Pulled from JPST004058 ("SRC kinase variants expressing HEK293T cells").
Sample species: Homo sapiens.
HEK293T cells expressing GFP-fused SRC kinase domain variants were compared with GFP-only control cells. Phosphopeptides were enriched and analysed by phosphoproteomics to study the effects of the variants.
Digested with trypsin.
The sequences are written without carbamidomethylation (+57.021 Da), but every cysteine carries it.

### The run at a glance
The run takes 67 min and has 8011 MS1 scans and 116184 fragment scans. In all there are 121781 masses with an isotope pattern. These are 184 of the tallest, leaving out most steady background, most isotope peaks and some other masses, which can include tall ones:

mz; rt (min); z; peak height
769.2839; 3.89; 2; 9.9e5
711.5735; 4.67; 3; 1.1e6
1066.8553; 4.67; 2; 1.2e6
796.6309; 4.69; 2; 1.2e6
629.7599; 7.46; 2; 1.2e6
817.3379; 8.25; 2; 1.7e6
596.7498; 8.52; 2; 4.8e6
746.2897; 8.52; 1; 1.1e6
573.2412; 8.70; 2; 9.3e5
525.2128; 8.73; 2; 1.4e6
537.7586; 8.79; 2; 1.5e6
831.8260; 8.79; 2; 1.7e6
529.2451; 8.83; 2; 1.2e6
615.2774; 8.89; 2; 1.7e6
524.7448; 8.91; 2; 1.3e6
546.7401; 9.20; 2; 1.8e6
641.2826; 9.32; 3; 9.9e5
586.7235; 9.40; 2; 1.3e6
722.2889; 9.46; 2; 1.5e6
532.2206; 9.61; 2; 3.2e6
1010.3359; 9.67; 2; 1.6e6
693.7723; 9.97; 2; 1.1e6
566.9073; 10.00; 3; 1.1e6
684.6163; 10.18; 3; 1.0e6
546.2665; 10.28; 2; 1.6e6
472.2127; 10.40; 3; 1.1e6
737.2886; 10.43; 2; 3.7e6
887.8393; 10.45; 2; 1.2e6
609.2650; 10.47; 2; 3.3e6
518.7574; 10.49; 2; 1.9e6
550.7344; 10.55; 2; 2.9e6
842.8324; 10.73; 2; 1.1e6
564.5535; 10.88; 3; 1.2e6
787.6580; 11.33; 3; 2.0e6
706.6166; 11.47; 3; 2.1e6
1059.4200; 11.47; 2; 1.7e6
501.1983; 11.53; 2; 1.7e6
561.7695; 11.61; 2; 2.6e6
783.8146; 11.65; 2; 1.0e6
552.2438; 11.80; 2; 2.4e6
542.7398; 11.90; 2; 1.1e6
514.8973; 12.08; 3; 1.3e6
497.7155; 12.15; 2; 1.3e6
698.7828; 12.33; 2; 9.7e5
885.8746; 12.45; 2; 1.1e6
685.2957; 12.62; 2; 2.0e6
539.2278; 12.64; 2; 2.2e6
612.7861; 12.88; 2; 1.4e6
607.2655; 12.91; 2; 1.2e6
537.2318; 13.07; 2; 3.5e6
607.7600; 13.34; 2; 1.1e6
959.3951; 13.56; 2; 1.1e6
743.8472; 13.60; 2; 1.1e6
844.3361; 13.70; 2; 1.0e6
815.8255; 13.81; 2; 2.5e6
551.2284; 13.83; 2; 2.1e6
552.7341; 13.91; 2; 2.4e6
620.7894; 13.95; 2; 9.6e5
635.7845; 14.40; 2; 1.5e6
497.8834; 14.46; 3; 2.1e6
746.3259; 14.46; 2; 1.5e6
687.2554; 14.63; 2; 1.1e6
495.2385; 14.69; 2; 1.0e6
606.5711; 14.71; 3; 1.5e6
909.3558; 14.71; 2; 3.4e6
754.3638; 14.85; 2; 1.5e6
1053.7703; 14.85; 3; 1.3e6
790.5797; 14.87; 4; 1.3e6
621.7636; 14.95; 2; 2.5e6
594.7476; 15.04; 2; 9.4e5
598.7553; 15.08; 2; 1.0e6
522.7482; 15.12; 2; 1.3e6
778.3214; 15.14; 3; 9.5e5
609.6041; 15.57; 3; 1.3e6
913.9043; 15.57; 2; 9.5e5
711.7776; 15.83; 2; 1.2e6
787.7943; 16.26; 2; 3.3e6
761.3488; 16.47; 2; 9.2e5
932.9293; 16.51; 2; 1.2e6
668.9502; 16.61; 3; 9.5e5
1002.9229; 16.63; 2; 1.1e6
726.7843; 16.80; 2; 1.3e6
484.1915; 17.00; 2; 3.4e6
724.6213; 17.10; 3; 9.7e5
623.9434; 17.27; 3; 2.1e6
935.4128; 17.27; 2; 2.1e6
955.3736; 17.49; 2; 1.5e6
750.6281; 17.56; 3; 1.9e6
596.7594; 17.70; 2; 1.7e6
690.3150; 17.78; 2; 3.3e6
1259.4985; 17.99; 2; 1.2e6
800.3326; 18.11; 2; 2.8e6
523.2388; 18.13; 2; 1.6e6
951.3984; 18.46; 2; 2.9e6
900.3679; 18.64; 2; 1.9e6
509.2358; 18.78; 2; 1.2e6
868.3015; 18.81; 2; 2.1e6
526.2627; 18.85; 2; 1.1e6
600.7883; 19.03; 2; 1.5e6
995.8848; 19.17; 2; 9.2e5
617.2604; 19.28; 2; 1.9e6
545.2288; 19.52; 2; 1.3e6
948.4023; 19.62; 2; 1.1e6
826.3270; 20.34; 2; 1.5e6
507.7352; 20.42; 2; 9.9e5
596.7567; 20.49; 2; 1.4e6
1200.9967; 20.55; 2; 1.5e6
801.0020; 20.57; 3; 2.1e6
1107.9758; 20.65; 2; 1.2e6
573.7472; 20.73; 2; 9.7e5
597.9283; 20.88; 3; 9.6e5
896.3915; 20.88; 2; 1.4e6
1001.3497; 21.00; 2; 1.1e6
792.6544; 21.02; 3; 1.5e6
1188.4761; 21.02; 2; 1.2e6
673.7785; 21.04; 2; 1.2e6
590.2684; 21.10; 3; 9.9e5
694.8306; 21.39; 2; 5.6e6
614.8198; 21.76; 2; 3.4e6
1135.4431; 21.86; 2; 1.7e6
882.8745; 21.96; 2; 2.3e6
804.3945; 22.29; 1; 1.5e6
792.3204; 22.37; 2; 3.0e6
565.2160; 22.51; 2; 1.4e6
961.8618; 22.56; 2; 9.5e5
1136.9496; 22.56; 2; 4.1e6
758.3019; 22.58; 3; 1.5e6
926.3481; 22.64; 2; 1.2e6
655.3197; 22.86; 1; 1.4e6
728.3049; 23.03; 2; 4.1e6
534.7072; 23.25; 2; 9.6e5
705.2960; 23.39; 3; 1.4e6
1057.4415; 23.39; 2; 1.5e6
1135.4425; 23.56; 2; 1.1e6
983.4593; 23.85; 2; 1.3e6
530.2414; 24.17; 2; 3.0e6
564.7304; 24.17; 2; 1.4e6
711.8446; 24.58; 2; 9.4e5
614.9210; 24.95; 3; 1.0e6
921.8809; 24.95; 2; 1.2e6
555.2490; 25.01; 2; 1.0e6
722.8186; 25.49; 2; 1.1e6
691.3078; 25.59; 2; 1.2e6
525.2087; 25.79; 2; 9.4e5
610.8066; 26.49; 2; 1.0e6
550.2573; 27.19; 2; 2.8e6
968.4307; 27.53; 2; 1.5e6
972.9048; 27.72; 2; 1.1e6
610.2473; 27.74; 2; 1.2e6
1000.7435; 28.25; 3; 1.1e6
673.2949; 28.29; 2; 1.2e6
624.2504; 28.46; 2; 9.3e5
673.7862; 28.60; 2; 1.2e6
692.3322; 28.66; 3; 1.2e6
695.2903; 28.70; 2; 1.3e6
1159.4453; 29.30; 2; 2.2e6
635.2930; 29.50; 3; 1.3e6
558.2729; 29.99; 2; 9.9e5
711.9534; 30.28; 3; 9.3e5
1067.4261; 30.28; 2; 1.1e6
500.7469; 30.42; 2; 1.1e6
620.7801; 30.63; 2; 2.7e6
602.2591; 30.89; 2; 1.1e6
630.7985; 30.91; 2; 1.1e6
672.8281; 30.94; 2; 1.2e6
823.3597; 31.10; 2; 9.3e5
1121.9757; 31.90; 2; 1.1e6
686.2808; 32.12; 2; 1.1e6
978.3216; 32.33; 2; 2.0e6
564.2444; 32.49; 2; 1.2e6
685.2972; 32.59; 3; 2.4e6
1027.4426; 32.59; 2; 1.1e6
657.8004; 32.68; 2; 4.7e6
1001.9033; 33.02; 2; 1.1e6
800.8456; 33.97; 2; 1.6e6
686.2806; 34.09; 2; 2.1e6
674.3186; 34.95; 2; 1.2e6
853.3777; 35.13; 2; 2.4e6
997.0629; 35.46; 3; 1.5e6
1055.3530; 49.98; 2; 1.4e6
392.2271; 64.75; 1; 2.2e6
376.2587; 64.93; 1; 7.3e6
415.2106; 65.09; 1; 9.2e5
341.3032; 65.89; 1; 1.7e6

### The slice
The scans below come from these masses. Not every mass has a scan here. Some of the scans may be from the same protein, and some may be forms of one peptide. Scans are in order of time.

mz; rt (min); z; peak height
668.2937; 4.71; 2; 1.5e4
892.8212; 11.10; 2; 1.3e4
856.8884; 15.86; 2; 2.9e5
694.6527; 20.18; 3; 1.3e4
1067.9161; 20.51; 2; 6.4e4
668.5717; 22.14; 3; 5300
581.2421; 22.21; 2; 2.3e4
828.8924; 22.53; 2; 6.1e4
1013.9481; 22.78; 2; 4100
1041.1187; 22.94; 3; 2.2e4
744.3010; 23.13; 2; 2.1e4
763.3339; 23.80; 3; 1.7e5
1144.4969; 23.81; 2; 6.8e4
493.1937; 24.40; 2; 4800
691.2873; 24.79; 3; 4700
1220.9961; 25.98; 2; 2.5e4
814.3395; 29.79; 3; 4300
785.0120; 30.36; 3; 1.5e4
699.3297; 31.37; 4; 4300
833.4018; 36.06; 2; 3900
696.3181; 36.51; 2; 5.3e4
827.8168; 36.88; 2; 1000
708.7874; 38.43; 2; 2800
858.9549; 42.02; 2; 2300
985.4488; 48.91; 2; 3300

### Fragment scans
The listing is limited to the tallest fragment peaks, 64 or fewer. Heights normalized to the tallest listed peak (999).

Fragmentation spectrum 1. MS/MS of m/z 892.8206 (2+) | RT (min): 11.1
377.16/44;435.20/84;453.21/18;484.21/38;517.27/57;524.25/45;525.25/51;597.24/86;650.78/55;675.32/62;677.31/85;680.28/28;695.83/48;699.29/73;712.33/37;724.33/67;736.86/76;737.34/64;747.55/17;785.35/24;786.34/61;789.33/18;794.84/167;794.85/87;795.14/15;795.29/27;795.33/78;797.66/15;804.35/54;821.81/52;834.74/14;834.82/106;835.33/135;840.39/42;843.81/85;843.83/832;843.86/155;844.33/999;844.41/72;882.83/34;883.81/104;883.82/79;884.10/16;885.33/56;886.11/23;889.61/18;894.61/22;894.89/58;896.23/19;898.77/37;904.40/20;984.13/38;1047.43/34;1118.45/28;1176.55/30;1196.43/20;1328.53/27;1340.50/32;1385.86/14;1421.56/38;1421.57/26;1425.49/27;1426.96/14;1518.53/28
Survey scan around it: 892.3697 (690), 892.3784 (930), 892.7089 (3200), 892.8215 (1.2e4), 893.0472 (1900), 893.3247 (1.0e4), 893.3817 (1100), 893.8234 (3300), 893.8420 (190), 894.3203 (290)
Marked peaks:
597.24 y5
1518.53 y13
453.21 b4
524.25 b5
712.33 b7
840.39 b8
680.28 y6-H3PO4
435.20 b4-H2O
1425.49 b13-H3PO4
843.83 p-H3PO4++
883.81 p-H2O++
844.33 p-H3PO4++ isotope
Candidate: HEVSASTQS[+79.9663]T[+79.9663]PAS[+79.9663]SR (prob. 0.45); else HEVSASTQS[+79.9663]T[+79.9663]PASS[+79.9663]R (prob. 0.40); else another sequence or form (prob. 0.15)

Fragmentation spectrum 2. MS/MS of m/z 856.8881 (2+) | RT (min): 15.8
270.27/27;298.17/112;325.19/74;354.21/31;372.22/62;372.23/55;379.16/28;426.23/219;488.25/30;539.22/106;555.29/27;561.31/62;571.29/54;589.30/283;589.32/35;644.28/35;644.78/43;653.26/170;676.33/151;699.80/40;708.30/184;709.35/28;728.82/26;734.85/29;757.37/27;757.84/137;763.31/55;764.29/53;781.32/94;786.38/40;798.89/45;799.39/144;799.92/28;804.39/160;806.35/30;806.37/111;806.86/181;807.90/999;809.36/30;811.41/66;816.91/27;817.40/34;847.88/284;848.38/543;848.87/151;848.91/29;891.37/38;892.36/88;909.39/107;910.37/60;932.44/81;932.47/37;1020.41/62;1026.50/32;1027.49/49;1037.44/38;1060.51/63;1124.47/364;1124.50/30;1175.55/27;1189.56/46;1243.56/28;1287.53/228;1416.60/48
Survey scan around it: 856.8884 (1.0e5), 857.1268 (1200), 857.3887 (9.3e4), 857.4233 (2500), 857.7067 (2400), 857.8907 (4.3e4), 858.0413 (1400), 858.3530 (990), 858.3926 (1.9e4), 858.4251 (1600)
Marked peaks:
372.22 y3
539.22 y4
653.26 y5
781.32 y6
909.39 y7
1037.44 y8
1124.47 y9
1287.53 y10
644.28 y10++
708.30 y11++
757.84 y12++
806.37 y13++
298.17 b3
426.23 b4
589.30 b5
676.33 b6
804.39 b7
932.44 b8
1060.51 b9
354.21 y3-H2O
555.29 y5-H3PO4
763.31 y6-H2O
764.29 y6-NH3
811.41 y7-H3PO4
891.37 y7-H2O
892.36 y7-NH3
1020.41 y8-NH3
1026.50 y9-H3PO4
1189.56 y10-H3PO4
757.37 y13-H3PO4++
571.29 b5-H2O
786.38 b7-H2O
1243.56 b11-H3PO4
561.31 a5
807.90 p-H3PO4++
847.88 p-H2O++
848.38 p-NH3++
325.19 PVQ internal
379.16 QYS internal
488.25 PVQY internal
644.78 y10++ isotope
806.86 y13++ isotope
Candidate: TPVQYSQQQNS[+79.9663]PQK (prob. 0.99)

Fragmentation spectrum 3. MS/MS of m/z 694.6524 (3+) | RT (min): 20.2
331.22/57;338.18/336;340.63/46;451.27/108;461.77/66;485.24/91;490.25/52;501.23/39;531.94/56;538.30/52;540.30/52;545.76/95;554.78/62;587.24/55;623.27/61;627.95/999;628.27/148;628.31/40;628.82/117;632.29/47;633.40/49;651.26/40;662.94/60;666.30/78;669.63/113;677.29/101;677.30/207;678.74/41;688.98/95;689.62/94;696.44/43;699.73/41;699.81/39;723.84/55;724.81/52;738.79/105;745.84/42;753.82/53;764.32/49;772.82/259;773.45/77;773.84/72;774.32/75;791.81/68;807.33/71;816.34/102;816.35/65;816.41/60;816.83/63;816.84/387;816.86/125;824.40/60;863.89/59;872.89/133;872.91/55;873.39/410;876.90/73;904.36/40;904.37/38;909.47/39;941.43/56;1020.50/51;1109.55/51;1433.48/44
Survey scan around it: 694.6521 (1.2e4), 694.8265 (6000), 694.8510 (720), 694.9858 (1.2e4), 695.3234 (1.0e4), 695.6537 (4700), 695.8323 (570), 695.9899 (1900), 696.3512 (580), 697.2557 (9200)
Marked peaks:
331.22 y2
904.37 y6
772.82 y12++
816.34 y13++
872.89 y14++
627.95 y15+++
338.18 b3
451.27 b4
538.30 b5
1020.50 b9
587.24 y9-NH3++
651.26 y10-H2O++
764.32 y12-NH3++
807.33 y13-H2O++
863.89 y14-H2O++
545.76 b10-NH3++
688.98 p-NH3+++
Candidate: SLHLSPQEQSASY[+79.9663]QDRR (prob. 0.55); else SLHLSPQEQS[+79.9663]ASYQDRR (prob. 0.20); else SLHLSPQEQSAS[+79.9663]YQDRR (prob. 0.15)

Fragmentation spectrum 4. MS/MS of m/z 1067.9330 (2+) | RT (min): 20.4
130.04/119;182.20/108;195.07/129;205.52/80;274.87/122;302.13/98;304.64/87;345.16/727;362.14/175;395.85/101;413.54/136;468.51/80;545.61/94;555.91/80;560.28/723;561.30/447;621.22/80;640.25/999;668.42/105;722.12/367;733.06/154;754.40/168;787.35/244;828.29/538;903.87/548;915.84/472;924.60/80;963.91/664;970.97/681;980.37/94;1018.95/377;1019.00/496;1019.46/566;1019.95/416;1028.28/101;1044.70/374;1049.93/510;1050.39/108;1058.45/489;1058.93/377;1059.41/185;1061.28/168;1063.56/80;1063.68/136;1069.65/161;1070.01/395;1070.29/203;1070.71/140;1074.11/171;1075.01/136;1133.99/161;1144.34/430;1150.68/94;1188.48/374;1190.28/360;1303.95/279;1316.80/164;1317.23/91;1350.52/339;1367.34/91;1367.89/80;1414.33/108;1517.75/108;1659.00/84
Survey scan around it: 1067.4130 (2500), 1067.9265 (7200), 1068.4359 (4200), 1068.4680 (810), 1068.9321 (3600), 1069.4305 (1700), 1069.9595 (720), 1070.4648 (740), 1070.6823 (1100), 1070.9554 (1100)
Marked peaks:
561.30 y5
345.16 b3
560.28 b5
754.40 b7
1018.95 p-H3PO4++
1058.93 p-H2O++
1059.41 p-NH3++
1019.46 p-H3PO4++ isotope
Candidate: IACKSPPPES[+79.9663]MDT[+79.9663]PTSTR (prob. 0.35); else IACKS[+79.9663]PPPESMDT[+79.9663]PTSTR (prob. 0.15); else IACKS[+79.9663]PPPES[+79.9663]MDTPTSTR (prob. 0.05); else another sequence or form (prob. 0.45)

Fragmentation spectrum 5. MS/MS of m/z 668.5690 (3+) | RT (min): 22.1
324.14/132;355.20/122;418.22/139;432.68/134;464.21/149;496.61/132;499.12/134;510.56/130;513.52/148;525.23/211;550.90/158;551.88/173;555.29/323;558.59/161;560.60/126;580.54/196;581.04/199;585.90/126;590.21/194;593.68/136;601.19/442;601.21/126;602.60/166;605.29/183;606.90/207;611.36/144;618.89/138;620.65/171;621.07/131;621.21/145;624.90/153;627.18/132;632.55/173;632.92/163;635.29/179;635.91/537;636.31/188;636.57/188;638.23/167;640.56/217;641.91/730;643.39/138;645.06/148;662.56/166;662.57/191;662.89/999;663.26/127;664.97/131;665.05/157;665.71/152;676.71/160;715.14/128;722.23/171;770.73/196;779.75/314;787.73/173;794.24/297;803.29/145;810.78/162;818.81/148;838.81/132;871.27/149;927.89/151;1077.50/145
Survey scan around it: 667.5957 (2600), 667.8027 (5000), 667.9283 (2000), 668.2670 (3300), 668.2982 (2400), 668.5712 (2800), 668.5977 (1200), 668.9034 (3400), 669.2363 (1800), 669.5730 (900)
Marked peaks:
418.22 y3
555.29 y4
601.19 y7++
665.71 y8++
787.73 y10++
635.91 p-H3PO4+++
662.57 p-H2O+++
662.89 p-NH3+++
Candidate: CIRDEECY[+79.9663]Y[+79.9663]HWGR (prob. 0.90)

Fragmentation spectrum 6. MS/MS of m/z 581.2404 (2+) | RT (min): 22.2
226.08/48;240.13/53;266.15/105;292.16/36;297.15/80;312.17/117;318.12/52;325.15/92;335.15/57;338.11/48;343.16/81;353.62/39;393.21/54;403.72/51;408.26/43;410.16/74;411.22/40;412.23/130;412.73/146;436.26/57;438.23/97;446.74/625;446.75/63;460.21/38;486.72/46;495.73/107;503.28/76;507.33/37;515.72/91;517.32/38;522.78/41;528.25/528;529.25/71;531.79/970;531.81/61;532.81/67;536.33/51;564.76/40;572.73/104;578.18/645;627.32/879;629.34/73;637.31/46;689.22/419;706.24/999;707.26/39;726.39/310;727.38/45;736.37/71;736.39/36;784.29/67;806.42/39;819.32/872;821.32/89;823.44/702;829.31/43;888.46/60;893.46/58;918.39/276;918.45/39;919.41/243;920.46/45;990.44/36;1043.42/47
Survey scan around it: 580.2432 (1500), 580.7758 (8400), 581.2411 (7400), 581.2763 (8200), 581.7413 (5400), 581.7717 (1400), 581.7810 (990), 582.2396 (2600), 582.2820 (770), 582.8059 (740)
Marked peaks:
335.15 y2
578.18 y3
706.24 y4
353.62 y4++
819.32 y5
410.16 y5++
918.39 y6
343.16 b3
318.12 y2-NH3
689.22 y4-NH3
226.08 b2-H2O
325.15 b3-H2O
438.23 b4-H2O
572.73 p-NH3++
Candidate: ENVLQY[+79.9663]CR (prob. 0.99)

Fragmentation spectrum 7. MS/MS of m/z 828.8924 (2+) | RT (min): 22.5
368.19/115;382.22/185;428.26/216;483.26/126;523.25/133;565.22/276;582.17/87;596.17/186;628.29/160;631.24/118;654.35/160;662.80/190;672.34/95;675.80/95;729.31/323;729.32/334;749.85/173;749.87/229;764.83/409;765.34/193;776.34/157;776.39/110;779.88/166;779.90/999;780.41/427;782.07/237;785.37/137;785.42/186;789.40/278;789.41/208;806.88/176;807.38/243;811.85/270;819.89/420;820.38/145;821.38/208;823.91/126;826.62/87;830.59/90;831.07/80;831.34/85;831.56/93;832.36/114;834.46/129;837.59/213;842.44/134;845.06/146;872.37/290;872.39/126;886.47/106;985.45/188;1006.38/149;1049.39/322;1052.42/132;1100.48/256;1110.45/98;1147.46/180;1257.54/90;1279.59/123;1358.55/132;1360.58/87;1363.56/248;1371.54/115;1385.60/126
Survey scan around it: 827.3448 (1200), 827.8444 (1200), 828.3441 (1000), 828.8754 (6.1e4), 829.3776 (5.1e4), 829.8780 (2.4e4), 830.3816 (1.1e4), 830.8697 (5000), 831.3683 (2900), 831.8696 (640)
Marked peaks:
872.37 y6
985.45 y7
1100.48 y8
749.85 y11++
428.26 b4
672.34 b6
785.42 b7
886.47 b8
1257.54 b10
1385.60 b11
382.22 y3-H2O
779.90 p-H3PO4++
819.89 p-H2O++
820.38 p-NH3++
Candidate: TGIREDITY[+79.9663]QQPR (prob. 0.99)

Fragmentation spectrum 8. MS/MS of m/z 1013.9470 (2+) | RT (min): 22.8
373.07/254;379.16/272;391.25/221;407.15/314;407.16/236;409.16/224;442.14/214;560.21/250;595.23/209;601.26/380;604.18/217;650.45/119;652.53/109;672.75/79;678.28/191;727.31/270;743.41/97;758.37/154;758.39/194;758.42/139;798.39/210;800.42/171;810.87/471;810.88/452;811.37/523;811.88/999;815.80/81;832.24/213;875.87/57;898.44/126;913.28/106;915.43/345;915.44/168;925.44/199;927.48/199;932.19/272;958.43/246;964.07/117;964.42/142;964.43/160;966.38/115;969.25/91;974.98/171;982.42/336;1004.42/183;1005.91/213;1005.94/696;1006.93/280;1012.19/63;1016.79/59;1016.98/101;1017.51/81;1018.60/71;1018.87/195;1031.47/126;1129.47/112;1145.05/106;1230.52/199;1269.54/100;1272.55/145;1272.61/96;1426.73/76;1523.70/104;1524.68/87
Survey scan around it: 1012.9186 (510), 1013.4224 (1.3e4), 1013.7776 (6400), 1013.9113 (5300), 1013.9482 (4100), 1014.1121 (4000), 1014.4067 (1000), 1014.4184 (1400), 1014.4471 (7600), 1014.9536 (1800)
Marked peaks:
758.37 y6
1129.47 y8
1230.52 y9
1523.70 y12
810.87 y13++
407.16 b3
601.26 b5
898.44 b8
1269.54 b10
379.16 a3
811.37 y13++ isotope
811.88 y13++ 2nd isotope
Candidate: YDQPPPVTY[+79.9663]QPQQTER (prob. 0.90)

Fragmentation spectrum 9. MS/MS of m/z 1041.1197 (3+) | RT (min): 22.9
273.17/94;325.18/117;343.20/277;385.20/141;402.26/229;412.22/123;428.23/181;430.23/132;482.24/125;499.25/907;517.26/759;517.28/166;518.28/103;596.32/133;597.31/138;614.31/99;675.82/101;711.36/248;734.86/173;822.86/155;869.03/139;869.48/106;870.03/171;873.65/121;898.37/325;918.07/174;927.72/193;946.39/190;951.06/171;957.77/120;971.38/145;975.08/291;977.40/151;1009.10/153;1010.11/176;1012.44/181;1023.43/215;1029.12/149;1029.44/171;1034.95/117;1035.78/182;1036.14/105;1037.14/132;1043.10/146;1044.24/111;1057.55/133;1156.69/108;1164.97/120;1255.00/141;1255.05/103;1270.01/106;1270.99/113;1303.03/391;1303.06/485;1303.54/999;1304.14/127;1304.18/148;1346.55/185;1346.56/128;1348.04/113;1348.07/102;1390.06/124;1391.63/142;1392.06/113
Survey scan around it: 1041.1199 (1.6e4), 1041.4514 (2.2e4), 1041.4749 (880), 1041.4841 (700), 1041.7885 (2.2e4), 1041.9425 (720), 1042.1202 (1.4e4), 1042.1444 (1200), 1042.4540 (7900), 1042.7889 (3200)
Marked peaks:
1303.03 y22++
1346.55 y23++
1390.06 y24++
343.20 b4
430.23 b5
517.26 b6
614.31 b7
711.36 b8
412.22 b5-H2O
499.25 b6-H2O
1303.54 y22++ isotope
Candidate: SLAASSPPPCSQPSQCPEEKPQESS[+79.9663]PMK (prob. 0.40); else SLAASSPPPCSQPSQCPEEKPQES[+79.9663]SPMK (prob. 0.15); else another sequence or form (prob. 0.45)

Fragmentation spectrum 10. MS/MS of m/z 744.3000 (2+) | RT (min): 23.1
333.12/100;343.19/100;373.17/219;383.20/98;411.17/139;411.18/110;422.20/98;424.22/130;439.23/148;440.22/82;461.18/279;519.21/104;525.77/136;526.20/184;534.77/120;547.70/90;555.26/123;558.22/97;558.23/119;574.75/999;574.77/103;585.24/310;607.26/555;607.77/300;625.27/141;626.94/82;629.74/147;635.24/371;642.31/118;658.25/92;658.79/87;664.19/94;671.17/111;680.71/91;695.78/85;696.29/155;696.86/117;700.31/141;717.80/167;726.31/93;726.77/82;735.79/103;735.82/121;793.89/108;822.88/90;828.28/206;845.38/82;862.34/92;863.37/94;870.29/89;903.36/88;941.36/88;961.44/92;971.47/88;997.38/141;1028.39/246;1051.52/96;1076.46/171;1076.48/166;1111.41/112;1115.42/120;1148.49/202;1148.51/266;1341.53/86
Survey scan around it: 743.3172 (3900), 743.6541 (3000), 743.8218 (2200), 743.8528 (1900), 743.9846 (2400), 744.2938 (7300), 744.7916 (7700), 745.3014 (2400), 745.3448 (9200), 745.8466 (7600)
Marked peaks:
585.24 y4
828.28 y5
941.36 y6
1028.39 y7
1115.42 y8
558.22 y8++
658.25 y10++
373.17 b4
642.31 b7-H2O
735.79 p-NH3++
Candidate: TAAESSLY[+79.9663]SCYR (prob. 0.95)

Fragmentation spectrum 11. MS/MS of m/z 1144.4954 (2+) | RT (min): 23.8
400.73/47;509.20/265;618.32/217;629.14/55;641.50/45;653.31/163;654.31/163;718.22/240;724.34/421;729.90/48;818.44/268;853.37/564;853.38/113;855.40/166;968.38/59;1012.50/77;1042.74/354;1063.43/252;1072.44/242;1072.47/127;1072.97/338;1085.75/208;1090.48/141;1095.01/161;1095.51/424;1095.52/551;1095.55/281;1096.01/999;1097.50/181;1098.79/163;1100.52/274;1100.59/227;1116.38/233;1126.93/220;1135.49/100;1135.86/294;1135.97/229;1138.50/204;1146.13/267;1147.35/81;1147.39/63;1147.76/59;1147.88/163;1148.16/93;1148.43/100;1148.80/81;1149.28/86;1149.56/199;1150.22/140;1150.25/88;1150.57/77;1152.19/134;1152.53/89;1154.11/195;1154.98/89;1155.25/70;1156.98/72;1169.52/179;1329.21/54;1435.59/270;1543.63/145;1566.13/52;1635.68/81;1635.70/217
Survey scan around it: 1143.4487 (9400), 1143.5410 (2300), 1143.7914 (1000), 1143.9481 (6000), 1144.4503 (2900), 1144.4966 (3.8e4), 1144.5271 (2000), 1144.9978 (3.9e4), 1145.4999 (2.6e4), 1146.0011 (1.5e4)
Marked peaks:
1100.52 y9
1435.59 y12
1635.70 y14
1072.47 y20++
653.31 b8
724.34 b9
853.38 b10
1169.52 y10-H3PO4
1090.48 b13-H3PO4
1095.51 p-H3PO4++
1135.49 p-H2O++
1135.97 p-NH3++
1096.01 p-H3PO4++ isotope
Candidate: SGGSGHAVAEPAS[+79.9663]PEQELDQNK (prob. 0.90)

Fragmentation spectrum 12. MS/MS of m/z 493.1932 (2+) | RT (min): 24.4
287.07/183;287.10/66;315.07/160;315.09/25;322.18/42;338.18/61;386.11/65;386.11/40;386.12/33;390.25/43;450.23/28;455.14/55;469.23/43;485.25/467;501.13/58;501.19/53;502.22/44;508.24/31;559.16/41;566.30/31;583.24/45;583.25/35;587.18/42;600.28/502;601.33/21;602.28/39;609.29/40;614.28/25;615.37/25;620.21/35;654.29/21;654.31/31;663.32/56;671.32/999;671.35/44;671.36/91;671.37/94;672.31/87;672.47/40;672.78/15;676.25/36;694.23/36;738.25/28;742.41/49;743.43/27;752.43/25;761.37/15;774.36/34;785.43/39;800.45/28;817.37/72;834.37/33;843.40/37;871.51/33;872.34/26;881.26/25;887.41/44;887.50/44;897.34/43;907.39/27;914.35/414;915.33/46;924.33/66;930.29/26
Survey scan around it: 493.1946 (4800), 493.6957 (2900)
Marked peaks:
338.18 y2
485.25 y3
600.28 y4
671.32 y5
914.35 y6
315.07 b2
386.11 b3
501.13 b4
583.25 y4-NH3
654.29 y5-NH3
287.07 a2
Candidate: AY[+79.9663]ADFYR (prob. 0.99)

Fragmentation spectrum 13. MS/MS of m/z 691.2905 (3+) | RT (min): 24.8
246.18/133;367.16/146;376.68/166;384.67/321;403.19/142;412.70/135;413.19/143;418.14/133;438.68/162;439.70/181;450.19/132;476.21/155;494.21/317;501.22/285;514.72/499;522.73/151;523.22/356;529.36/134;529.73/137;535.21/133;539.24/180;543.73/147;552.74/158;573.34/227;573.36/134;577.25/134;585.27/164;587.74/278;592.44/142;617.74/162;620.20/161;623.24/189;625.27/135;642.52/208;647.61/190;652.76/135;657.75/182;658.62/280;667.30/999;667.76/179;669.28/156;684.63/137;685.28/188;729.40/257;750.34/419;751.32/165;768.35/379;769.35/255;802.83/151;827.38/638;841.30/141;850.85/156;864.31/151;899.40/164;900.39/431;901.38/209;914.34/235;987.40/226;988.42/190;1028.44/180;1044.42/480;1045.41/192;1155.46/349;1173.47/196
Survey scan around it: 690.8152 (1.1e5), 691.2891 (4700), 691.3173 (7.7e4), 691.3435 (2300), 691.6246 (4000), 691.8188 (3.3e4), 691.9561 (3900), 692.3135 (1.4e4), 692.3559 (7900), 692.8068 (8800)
Marked peaks:
246.18 y2
573.34 y5
827.38 y7
987.40 y8
494.21 y8++
1044.42 y9
1173.47 y10
652.76 y11++
802.83 y14++
539.24 b5
667.30 b6
768.35 b7
384.67 b7++
899.40 b8
450.19 b8++
1028.44 b9
514.72 b9++
623.24 b11++
864.31 b15++
729.40 y7-H3PO4
1155.46 y10-H2O
750.34 b7-H2O
751.32 b7-NH3
657.75 b12-H2O++
658.62 p-H3PO4+++
685.28 p-H2O+++
Candidate: AMHQAQTMEGCSS[+79.9663]PMVVK (prob. 0.85); else AMHQAQTMEGCS[+79.9663]SPMVVK (prob. 0.15)

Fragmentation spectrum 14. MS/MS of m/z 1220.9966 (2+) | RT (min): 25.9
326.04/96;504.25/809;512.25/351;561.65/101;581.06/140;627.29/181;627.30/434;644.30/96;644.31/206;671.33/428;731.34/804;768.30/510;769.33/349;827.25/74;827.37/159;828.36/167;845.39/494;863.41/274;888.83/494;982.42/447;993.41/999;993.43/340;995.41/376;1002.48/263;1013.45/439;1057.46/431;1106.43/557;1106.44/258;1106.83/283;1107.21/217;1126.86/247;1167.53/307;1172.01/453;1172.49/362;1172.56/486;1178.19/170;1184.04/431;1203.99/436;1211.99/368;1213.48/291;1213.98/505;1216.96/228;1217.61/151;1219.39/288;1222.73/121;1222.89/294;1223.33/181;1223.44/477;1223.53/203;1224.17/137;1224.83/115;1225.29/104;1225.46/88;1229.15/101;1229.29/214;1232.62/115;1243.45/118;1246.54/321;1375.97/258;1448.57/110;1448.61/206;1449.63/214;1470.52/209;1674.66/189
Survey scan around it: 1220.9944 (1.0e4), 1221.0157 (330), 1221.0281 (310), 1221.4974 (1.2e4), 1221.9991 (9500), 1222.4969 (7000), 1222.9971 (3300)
Marked peaks:
504.25 y4
768.30 y6
993.41 y8
1106.44 y20++
644.31 b6
731.34 b7
845.39 b8
1246.54 b12
1448.57 b14
1057.46 y20-H3PO4++
827.37 b8-H2O
828.36 b8-NH3
1172.01 p-H3PO4++
1211.99 p-H2O++
Candidate: TQPSMVSNPGSCSDPQPS[+79.9663]PEMK (prob. 0.90)

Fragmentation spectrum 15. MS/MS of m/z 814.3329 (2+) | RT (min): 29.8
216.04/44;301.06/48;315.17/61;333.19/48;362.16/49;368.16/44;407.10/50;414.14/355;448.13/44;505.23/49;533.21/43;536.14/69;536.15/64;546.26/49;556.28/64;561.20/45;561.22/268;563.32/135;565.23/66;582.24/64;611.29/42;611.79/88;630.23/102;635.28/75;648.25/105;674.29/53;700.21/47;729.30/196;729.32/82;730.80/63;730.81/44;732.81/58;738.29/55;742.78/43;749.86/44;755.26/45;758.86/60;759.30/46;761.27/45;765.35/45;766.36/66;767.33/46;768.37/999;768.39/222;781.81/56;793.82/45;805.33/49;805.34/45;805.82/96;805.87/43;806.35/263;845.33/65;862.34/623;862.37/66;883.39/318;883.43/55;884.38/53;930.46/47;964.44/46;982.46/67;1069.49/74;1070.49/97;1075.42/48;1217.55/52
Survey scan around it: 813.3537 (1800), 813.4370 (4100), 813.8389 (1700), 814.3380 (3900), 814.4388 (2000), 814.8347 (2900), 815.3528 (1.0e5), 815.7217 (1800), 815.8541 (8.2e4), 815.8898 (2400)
Marked peaks:
563.32 y4
611.29 y9++
732.81 y10++
407.10 b2
536.14 b3
765.35 p-H3PO4++
805.33 p-H2O++
805.82 p-NH3++
216.04 immonium Y(ph)
Candidate: YY[+79.9663]EYNHDLFQR (prob. 0.80); else Y[+79.9663]YEYNHDLFQR (prob. 0.10)

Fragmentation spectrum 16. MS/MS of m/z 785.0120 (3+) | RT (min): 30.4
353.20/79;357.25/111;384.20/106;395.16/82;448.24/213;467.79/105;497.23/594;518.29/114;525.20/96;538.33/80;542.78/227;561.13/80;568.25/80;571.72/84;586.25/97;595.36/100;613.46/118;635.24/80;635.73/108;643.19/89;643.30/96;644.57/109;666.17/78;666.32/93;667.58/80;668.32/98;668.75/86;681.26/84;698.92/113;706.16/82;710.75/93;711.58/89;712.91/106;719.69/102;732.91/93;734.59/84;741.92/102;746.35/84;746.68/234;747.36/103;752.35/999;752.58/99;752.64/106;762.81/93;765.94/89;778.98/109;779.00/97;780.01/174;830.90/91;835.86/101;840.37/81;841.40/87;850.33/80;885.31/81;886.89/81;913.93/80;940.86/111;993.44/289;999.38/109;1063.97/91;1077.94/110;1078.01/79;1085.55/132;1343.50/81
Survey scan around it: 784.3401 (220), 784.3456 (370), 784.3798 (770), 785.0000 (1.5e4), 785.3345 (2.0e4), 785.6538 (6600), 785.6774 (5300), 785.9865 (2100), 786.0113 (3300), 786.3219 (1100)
Marked peaks:
357.25 y3
542.78 y10++
635.24 b10++
586.25 b10-H3PO4++
752.35 p-H3PO4+++
779.00 p-H2O+++
Candidate: RVSRSSFS[+79.9663]S[+79.9663]DPDESEGIPLK (prob. 0.10); else RVS[+79.9663]RSSFS[+79.9663]SDPDESEGIPLK (prob. 0.05); else RVSRS[+79.9663]SFS[+79.9663]SDPDESEGIPLK (prob. 0.05); else RVSRSS[+79.9663]FS[+79.9663]SDPDESEGIPLK (prob. 0.05); else another sequence or form (prob. 0.75)

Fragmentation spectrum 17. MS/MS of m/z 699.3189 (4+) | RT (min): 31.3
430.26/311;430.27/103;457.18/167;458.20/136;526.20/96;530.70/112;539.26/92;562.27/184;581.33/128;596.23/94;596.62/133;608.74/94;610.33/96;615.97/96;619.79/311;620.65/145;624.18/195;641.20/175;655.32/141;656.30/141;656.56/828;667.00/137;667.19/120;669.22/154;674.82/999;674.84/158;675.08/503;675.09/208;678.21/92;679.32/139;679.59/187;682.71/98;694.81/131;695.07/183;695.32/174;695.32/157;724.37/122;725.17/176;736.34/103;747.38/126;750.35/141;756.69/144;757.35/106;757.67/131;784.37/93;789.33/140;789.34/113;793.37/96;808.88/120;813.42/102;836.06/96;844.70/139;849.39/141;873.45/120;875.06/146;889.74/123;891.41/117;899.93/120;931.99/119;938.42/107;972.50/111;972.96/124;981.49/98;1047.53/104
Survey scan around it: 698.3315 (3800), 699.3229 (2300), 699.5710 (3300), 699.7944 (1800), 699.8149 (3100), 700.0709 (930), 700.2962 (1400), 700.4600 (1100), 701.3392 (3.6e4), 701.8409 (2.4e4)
Marked peaks:
430.27 y4
724.37 y19+++
656.30 y22++++
457.18 b4
624.18 b5
784.37 b14++
931.99 y17-H3PO4++
526.20 b5-H3PO4
736.34 b7-H3PO4
458.20 b8-H2O++
674.82 p-H3PO4++++
694.81 p-H2O++++
695.07 p-NH3++++
675.08 p-H3PO4++++ isotope
695.32 p-NH3++++ isotope
695.32 p-NH3++++ isotope
Candidate: GDFHS[+79.9663]PIVLGRPPNTEDRES[+79.9663]PSVK (prob. 0.55); else another sequence or form (prob. 0.45)

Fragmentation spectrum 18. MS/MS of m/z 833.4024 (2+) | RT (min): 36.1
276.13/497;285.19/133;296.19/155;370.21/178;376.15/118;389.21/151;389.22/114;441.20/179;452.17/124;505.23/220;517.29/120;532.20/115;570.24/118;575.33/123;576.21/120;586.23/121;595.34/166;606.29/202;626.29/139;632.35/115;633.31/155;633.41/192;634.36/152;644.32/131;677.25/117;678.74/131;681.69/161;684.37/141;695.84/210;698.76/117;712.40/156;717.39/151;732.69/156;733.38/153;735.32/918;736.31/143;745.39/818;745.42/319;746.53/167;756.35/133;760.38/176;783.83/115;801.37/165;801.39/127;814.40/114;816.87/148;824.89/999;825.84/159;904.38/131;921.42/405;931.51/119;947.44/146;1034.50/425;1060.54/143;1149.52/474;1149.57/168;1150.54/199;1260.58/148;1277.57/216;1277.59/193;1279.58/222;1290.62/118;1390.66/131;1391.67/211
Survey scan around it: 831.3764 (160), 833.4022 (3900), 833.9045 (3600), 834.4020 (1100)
Marked peaks:
505.23 y4
735.32 y6
921.42 y8
1034.50 y9
1149.52 y10
1277.59 y11
1390.66 y12
695.84 y12++
276.13 b2
389.22 b3
745.39 b6
1060.54 b9
1290.62 b11
904.38 y8-NH3
1260.58 y11-NH3
814.40 b7-H2O
717.39 a6
824.89 p-NH3++
370.21 QIQ internal
1391.67 y12 isotope
Candidate: FQIQDISVETEDNK (prob. 0.99)

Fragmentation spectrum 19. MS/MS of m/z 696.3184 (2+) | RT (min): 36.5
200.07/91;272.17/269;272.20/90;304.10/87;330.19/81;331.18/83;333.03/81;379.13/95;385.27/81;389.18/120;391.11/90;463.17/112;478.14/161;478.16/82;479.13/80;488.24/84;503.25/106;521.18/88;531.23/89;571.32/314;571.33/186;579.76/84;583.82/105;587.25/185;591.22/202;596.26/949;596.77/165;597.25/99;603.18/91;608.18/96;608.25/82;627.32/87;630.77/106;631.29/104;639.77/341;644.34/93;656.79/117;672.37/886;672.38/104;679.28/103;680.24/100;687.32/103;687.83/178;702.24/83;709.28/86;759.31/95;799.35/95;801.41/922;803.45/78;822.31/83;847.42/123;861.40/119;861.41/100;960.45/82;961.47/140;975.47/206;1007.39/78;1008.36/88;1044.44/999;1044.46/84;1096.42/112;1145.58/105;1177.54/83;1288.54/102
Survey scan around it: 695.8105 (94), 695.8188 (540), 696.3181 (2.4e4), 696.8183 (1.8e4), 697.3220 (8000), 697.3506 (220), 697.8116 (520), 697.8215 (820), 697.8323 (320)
Marked peaks:
272.17 y2
571.32 y5
672.37 y6
801.41 y7
1044.44 y8
596.26 y9++
639.77 y10++
591.22 b4
1007.39 b8
587.25 y9-H2O++
630.77 y10-H2O++
330.19 b3-H2O
702.24 b5-H2O
687.32 p-H2O++
478.14 SFY[+79.9663] internal
Candidate: LSFY[+79.9663]ETGEIPR (prob. 0.99)

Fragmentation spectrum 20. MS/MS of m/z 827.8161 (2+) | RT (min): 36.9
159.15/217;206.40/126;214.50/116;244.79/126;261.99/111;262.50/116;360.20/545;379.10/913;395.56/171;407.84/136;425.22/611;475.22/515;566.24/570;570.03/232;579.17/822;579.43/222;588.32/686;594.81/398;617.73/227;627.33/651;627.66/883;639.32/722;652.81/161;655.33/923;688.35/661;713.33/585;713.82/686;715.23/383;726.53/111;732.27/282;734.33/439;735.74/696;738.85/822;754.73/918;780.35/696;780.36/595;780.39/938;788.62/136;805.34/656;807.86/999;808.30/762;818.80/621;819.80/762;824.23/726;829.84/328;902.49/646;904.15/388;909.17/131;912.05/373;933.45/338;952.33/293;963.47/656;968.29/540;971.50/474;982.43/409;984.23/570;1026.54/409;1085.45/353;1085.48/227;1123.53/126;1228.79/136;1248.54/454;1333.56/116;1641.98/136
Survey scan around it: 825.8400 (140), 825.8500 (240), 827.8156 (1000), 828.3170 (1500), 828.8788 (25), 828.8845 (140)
Marked peaks:
360.20 y3
475.22 y4
1085.45 y9
1248.54 y10
379.10 a2
818.80 p-H2O++
Candidate: YY[+79.9663]YSDNFFDGQR (prob. 0.70); else Y[+79.9663]YYSDNFFDGQR (prob. 0.15); else another sequence or form (prob. 0.15)

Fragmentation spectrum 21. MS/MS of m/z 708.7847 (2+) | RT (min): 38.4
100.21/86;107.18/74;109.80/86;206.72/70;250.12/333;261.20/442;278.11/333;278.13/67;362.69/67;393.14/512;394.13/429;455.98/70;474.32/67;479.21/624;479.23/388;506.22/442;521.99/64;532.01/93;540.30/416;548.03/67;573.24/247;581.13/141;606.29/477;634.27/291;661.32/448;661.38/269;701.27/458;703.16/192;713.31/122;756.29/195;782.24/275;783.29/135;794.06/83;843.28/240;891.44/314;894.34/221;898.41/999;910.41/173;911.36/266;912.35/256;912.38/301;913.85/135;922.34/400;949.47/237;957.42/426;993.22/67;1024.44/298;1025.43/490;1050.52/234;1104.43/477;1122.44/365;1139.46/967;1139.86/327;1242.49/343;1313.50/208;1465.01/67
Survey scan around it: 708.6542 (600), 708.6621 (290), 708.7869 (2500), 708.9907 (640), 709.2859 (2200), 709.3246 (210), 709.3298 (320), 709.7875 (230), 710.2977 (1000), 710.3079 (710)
Marked peaks:
783.29 y5
1024.44 y7
1139.46 y8
278.11 b2
393.14 b3
506.22 b4
1122.44 y8-NH3
Candidate: NYDIQY[+79.9663]FSMR (prob. 0.90)

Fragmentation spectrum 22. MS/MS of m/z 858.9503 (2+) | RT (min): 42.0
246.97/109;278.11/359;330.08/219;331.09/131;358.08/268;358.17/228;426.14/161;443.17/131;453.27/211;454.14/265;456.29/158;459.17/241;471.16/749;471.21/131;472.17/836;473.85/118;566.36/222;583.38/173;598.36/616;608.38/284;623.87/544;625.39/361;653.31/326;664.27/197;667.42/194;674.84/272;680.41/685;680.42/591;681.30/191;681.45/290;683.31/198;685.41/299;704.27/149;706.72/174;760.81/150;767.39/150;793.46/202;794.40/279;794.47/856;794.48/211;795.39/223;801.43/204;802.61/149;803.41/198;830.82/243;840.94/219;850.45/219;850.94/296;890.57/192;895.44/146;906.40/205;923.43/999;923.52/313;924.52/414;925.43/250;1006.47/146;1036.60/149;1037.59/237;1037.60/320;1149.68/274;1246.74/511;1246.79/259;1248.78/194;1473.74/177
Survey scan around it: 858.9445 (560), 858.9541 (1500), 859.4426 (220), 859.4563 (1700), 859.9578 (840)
Marked peaks:
598.36 y5
794.47 y7
923.52 y8
1036.60 y9
1149.68 y10
1246.74 y11
623.87 y11++
680.42 y12++
358.08 b2
471.16 b3
681.30 b5
794.40 b6
923.43 b7
1473.74 b12
680.41 y6-NH3
454.14 b3-NH3
664.27 b5-NH3
906.40 b7-NH3
330.08 a2
443.17 a3
653.31 a5
895.44 a7
850.45 p-NH3++
453.27 PLLE internal
850.94 p-NH3++ isotope
Candidate: NY[+79.9663]LPLLEPVKPEPK (prob. 0.99)

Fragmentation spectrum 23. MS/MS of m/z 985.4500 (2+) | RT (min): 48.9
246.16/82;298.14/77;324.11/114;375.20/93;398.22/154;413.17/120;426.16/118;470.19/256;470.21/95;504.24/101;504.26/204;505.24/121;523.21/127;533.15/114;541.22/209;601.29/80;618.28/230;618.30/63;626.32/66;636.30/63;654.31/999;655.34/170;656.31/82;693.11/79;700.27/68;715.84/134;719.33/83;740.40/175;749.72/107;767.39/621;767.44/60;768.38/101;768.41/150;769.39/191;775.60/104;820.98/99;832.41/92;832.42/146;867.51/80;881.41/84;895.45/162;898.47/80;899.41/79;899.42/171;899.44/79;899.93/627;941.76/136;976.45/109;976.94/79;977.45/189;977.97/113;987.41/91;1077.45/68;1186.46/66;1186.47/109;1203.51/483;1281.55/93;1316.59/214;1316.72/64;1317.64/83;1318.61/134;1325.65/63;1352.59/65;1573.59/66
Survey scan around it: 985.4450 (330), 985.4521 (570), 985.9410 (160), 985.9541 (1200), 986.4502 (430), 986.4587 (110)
Marked peaks:
375.20 y3
504.24 y4
618.28 y5
719.33 y6
832.42 y7
1203.51 y9
1316.59 y10
899.42 y15++
470.19 b5
541.22 b6
654.31 b7
767.39 b8
895.45 b9
1186.47 y9-NH3
523.21 b6-H2O
636.30 b7-H2O
976.45 p-H2O++
976.94 p-NH3++
298.14 PEA internal
Candidate: GDPEAALIQY[+79.9663]LTNEEAR (prob. 0.99)

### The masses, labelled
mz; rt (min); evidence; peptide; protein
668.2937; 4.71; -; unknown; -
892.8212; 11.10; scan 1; HEVSASTQS[+79.9663]T[+79.9663]PAS[+79.9663]SR (only a guess); SPTBN1, if the peptide is right
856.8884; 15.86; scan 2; TPVQYSQQQNS[+79.9663]PQK; MKI67
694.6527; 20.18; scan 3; SLHLSPQEQSASY[+79.9663]QDRR (site uncertain); DSN1
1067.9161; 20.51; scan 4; IACKSPPPES[+79.9663]MDT[+79.9663]PTSTR (only a guess); MKI67, if the peptide is right
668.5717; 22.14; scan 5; CIRDEECY[+79.9663]Y[+79.9663]HWGR; REXO1
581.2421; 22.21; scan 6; ENVLQY[+79.9663]CR; MKI67
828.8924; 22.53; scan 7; TGIREDITY[+79.9663]QQPR; ALKBH3
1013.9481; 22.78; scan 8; YDQPPPVTY[+79.9663]QPQQTER; SAV1
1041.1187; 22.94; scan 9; SLAASSPPPCSQPSQCPEEKPQESS[+79.9663]PMK (only a guess); TSEN54, if the peptide is right
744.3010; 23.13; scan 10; TAAESSLY[+79.9663]SCYR; GDAP2
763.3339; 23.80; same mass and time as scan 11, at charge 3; SGGSGHAVAEPAS[+79.9663]PEQELDQNK; MKI67
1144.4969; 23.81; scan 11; SGGSGHAVAEPAS[+79.9663]PEQELDQNK; MKI67
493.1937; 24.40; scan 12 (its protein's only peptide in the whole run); AY[+79.9663]ADFYR; COX6C (rests on one peptide)
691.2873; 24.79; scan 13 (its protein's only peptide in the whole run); AMHQAQTMEGCSS[+79.9663]PMVVK (site uncertain); CELF1 (rests on one peptide)
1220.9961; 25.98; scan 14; TQPSMVSNPGSCSDPQPS[+79.9663]PEMK; MKRN2
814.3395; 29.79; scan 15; YY[+79.9663]EYNHDLFQR (site uncertain); SAV1
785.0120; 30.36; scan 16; RVSRSSFS[+79.9663]S[+79.9663]DPDESEGIPLK (only a guess); a variant or close relative of MKI67, if the peptide is right
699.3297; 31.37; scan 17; GDFHS[+79.9663]PIVLGRPPNTEDRES[+79.9663]PSVK (uncertain); MEF2A, if the peptide is right
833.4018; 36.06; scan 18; FQIQDISVETEDNK; SPTBN1 (or a close relative)
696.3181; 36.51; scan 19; LSFY[+79.9663]ETGEIPR; NOP56
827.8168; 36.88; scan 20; YY[+79.9663]YSDNFFDGQR (site uncertain); SAV1
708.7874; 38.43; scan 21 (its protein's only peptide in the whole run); NYDIQY[+79.9663]FSMR; ARG2 (rests on one peptide)
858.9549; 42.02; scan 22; NY[+79.9663]LPLLEPVKPEPK; RBM27
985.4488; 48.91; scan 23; GDPEAALIQY[+79.9663]LTNEEAR; RBM27

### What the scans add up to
- Scans 2, 6 and 11: 3 peptides of Proliferation marker protein Ki-67 (MKI67, P46013). These scans cover residues 255-262, 296-317 and 347-360 of its 3256 residues. Scans 4 and 16 may belong here too.
- Scans 8, 15 and 20: 3 peptides of Protein salvador homolog 1 (SAV1, Q9H4B6). These scans cover residues 133-144, 158-168 and 273-288 of its 383 residues.
- Scans 22 and 23: 2 peptides of RNA-binding protein 27 (RBM27, Q9P2N5). These scans cover residues 76-89 and 636-652 of its 1060 residues.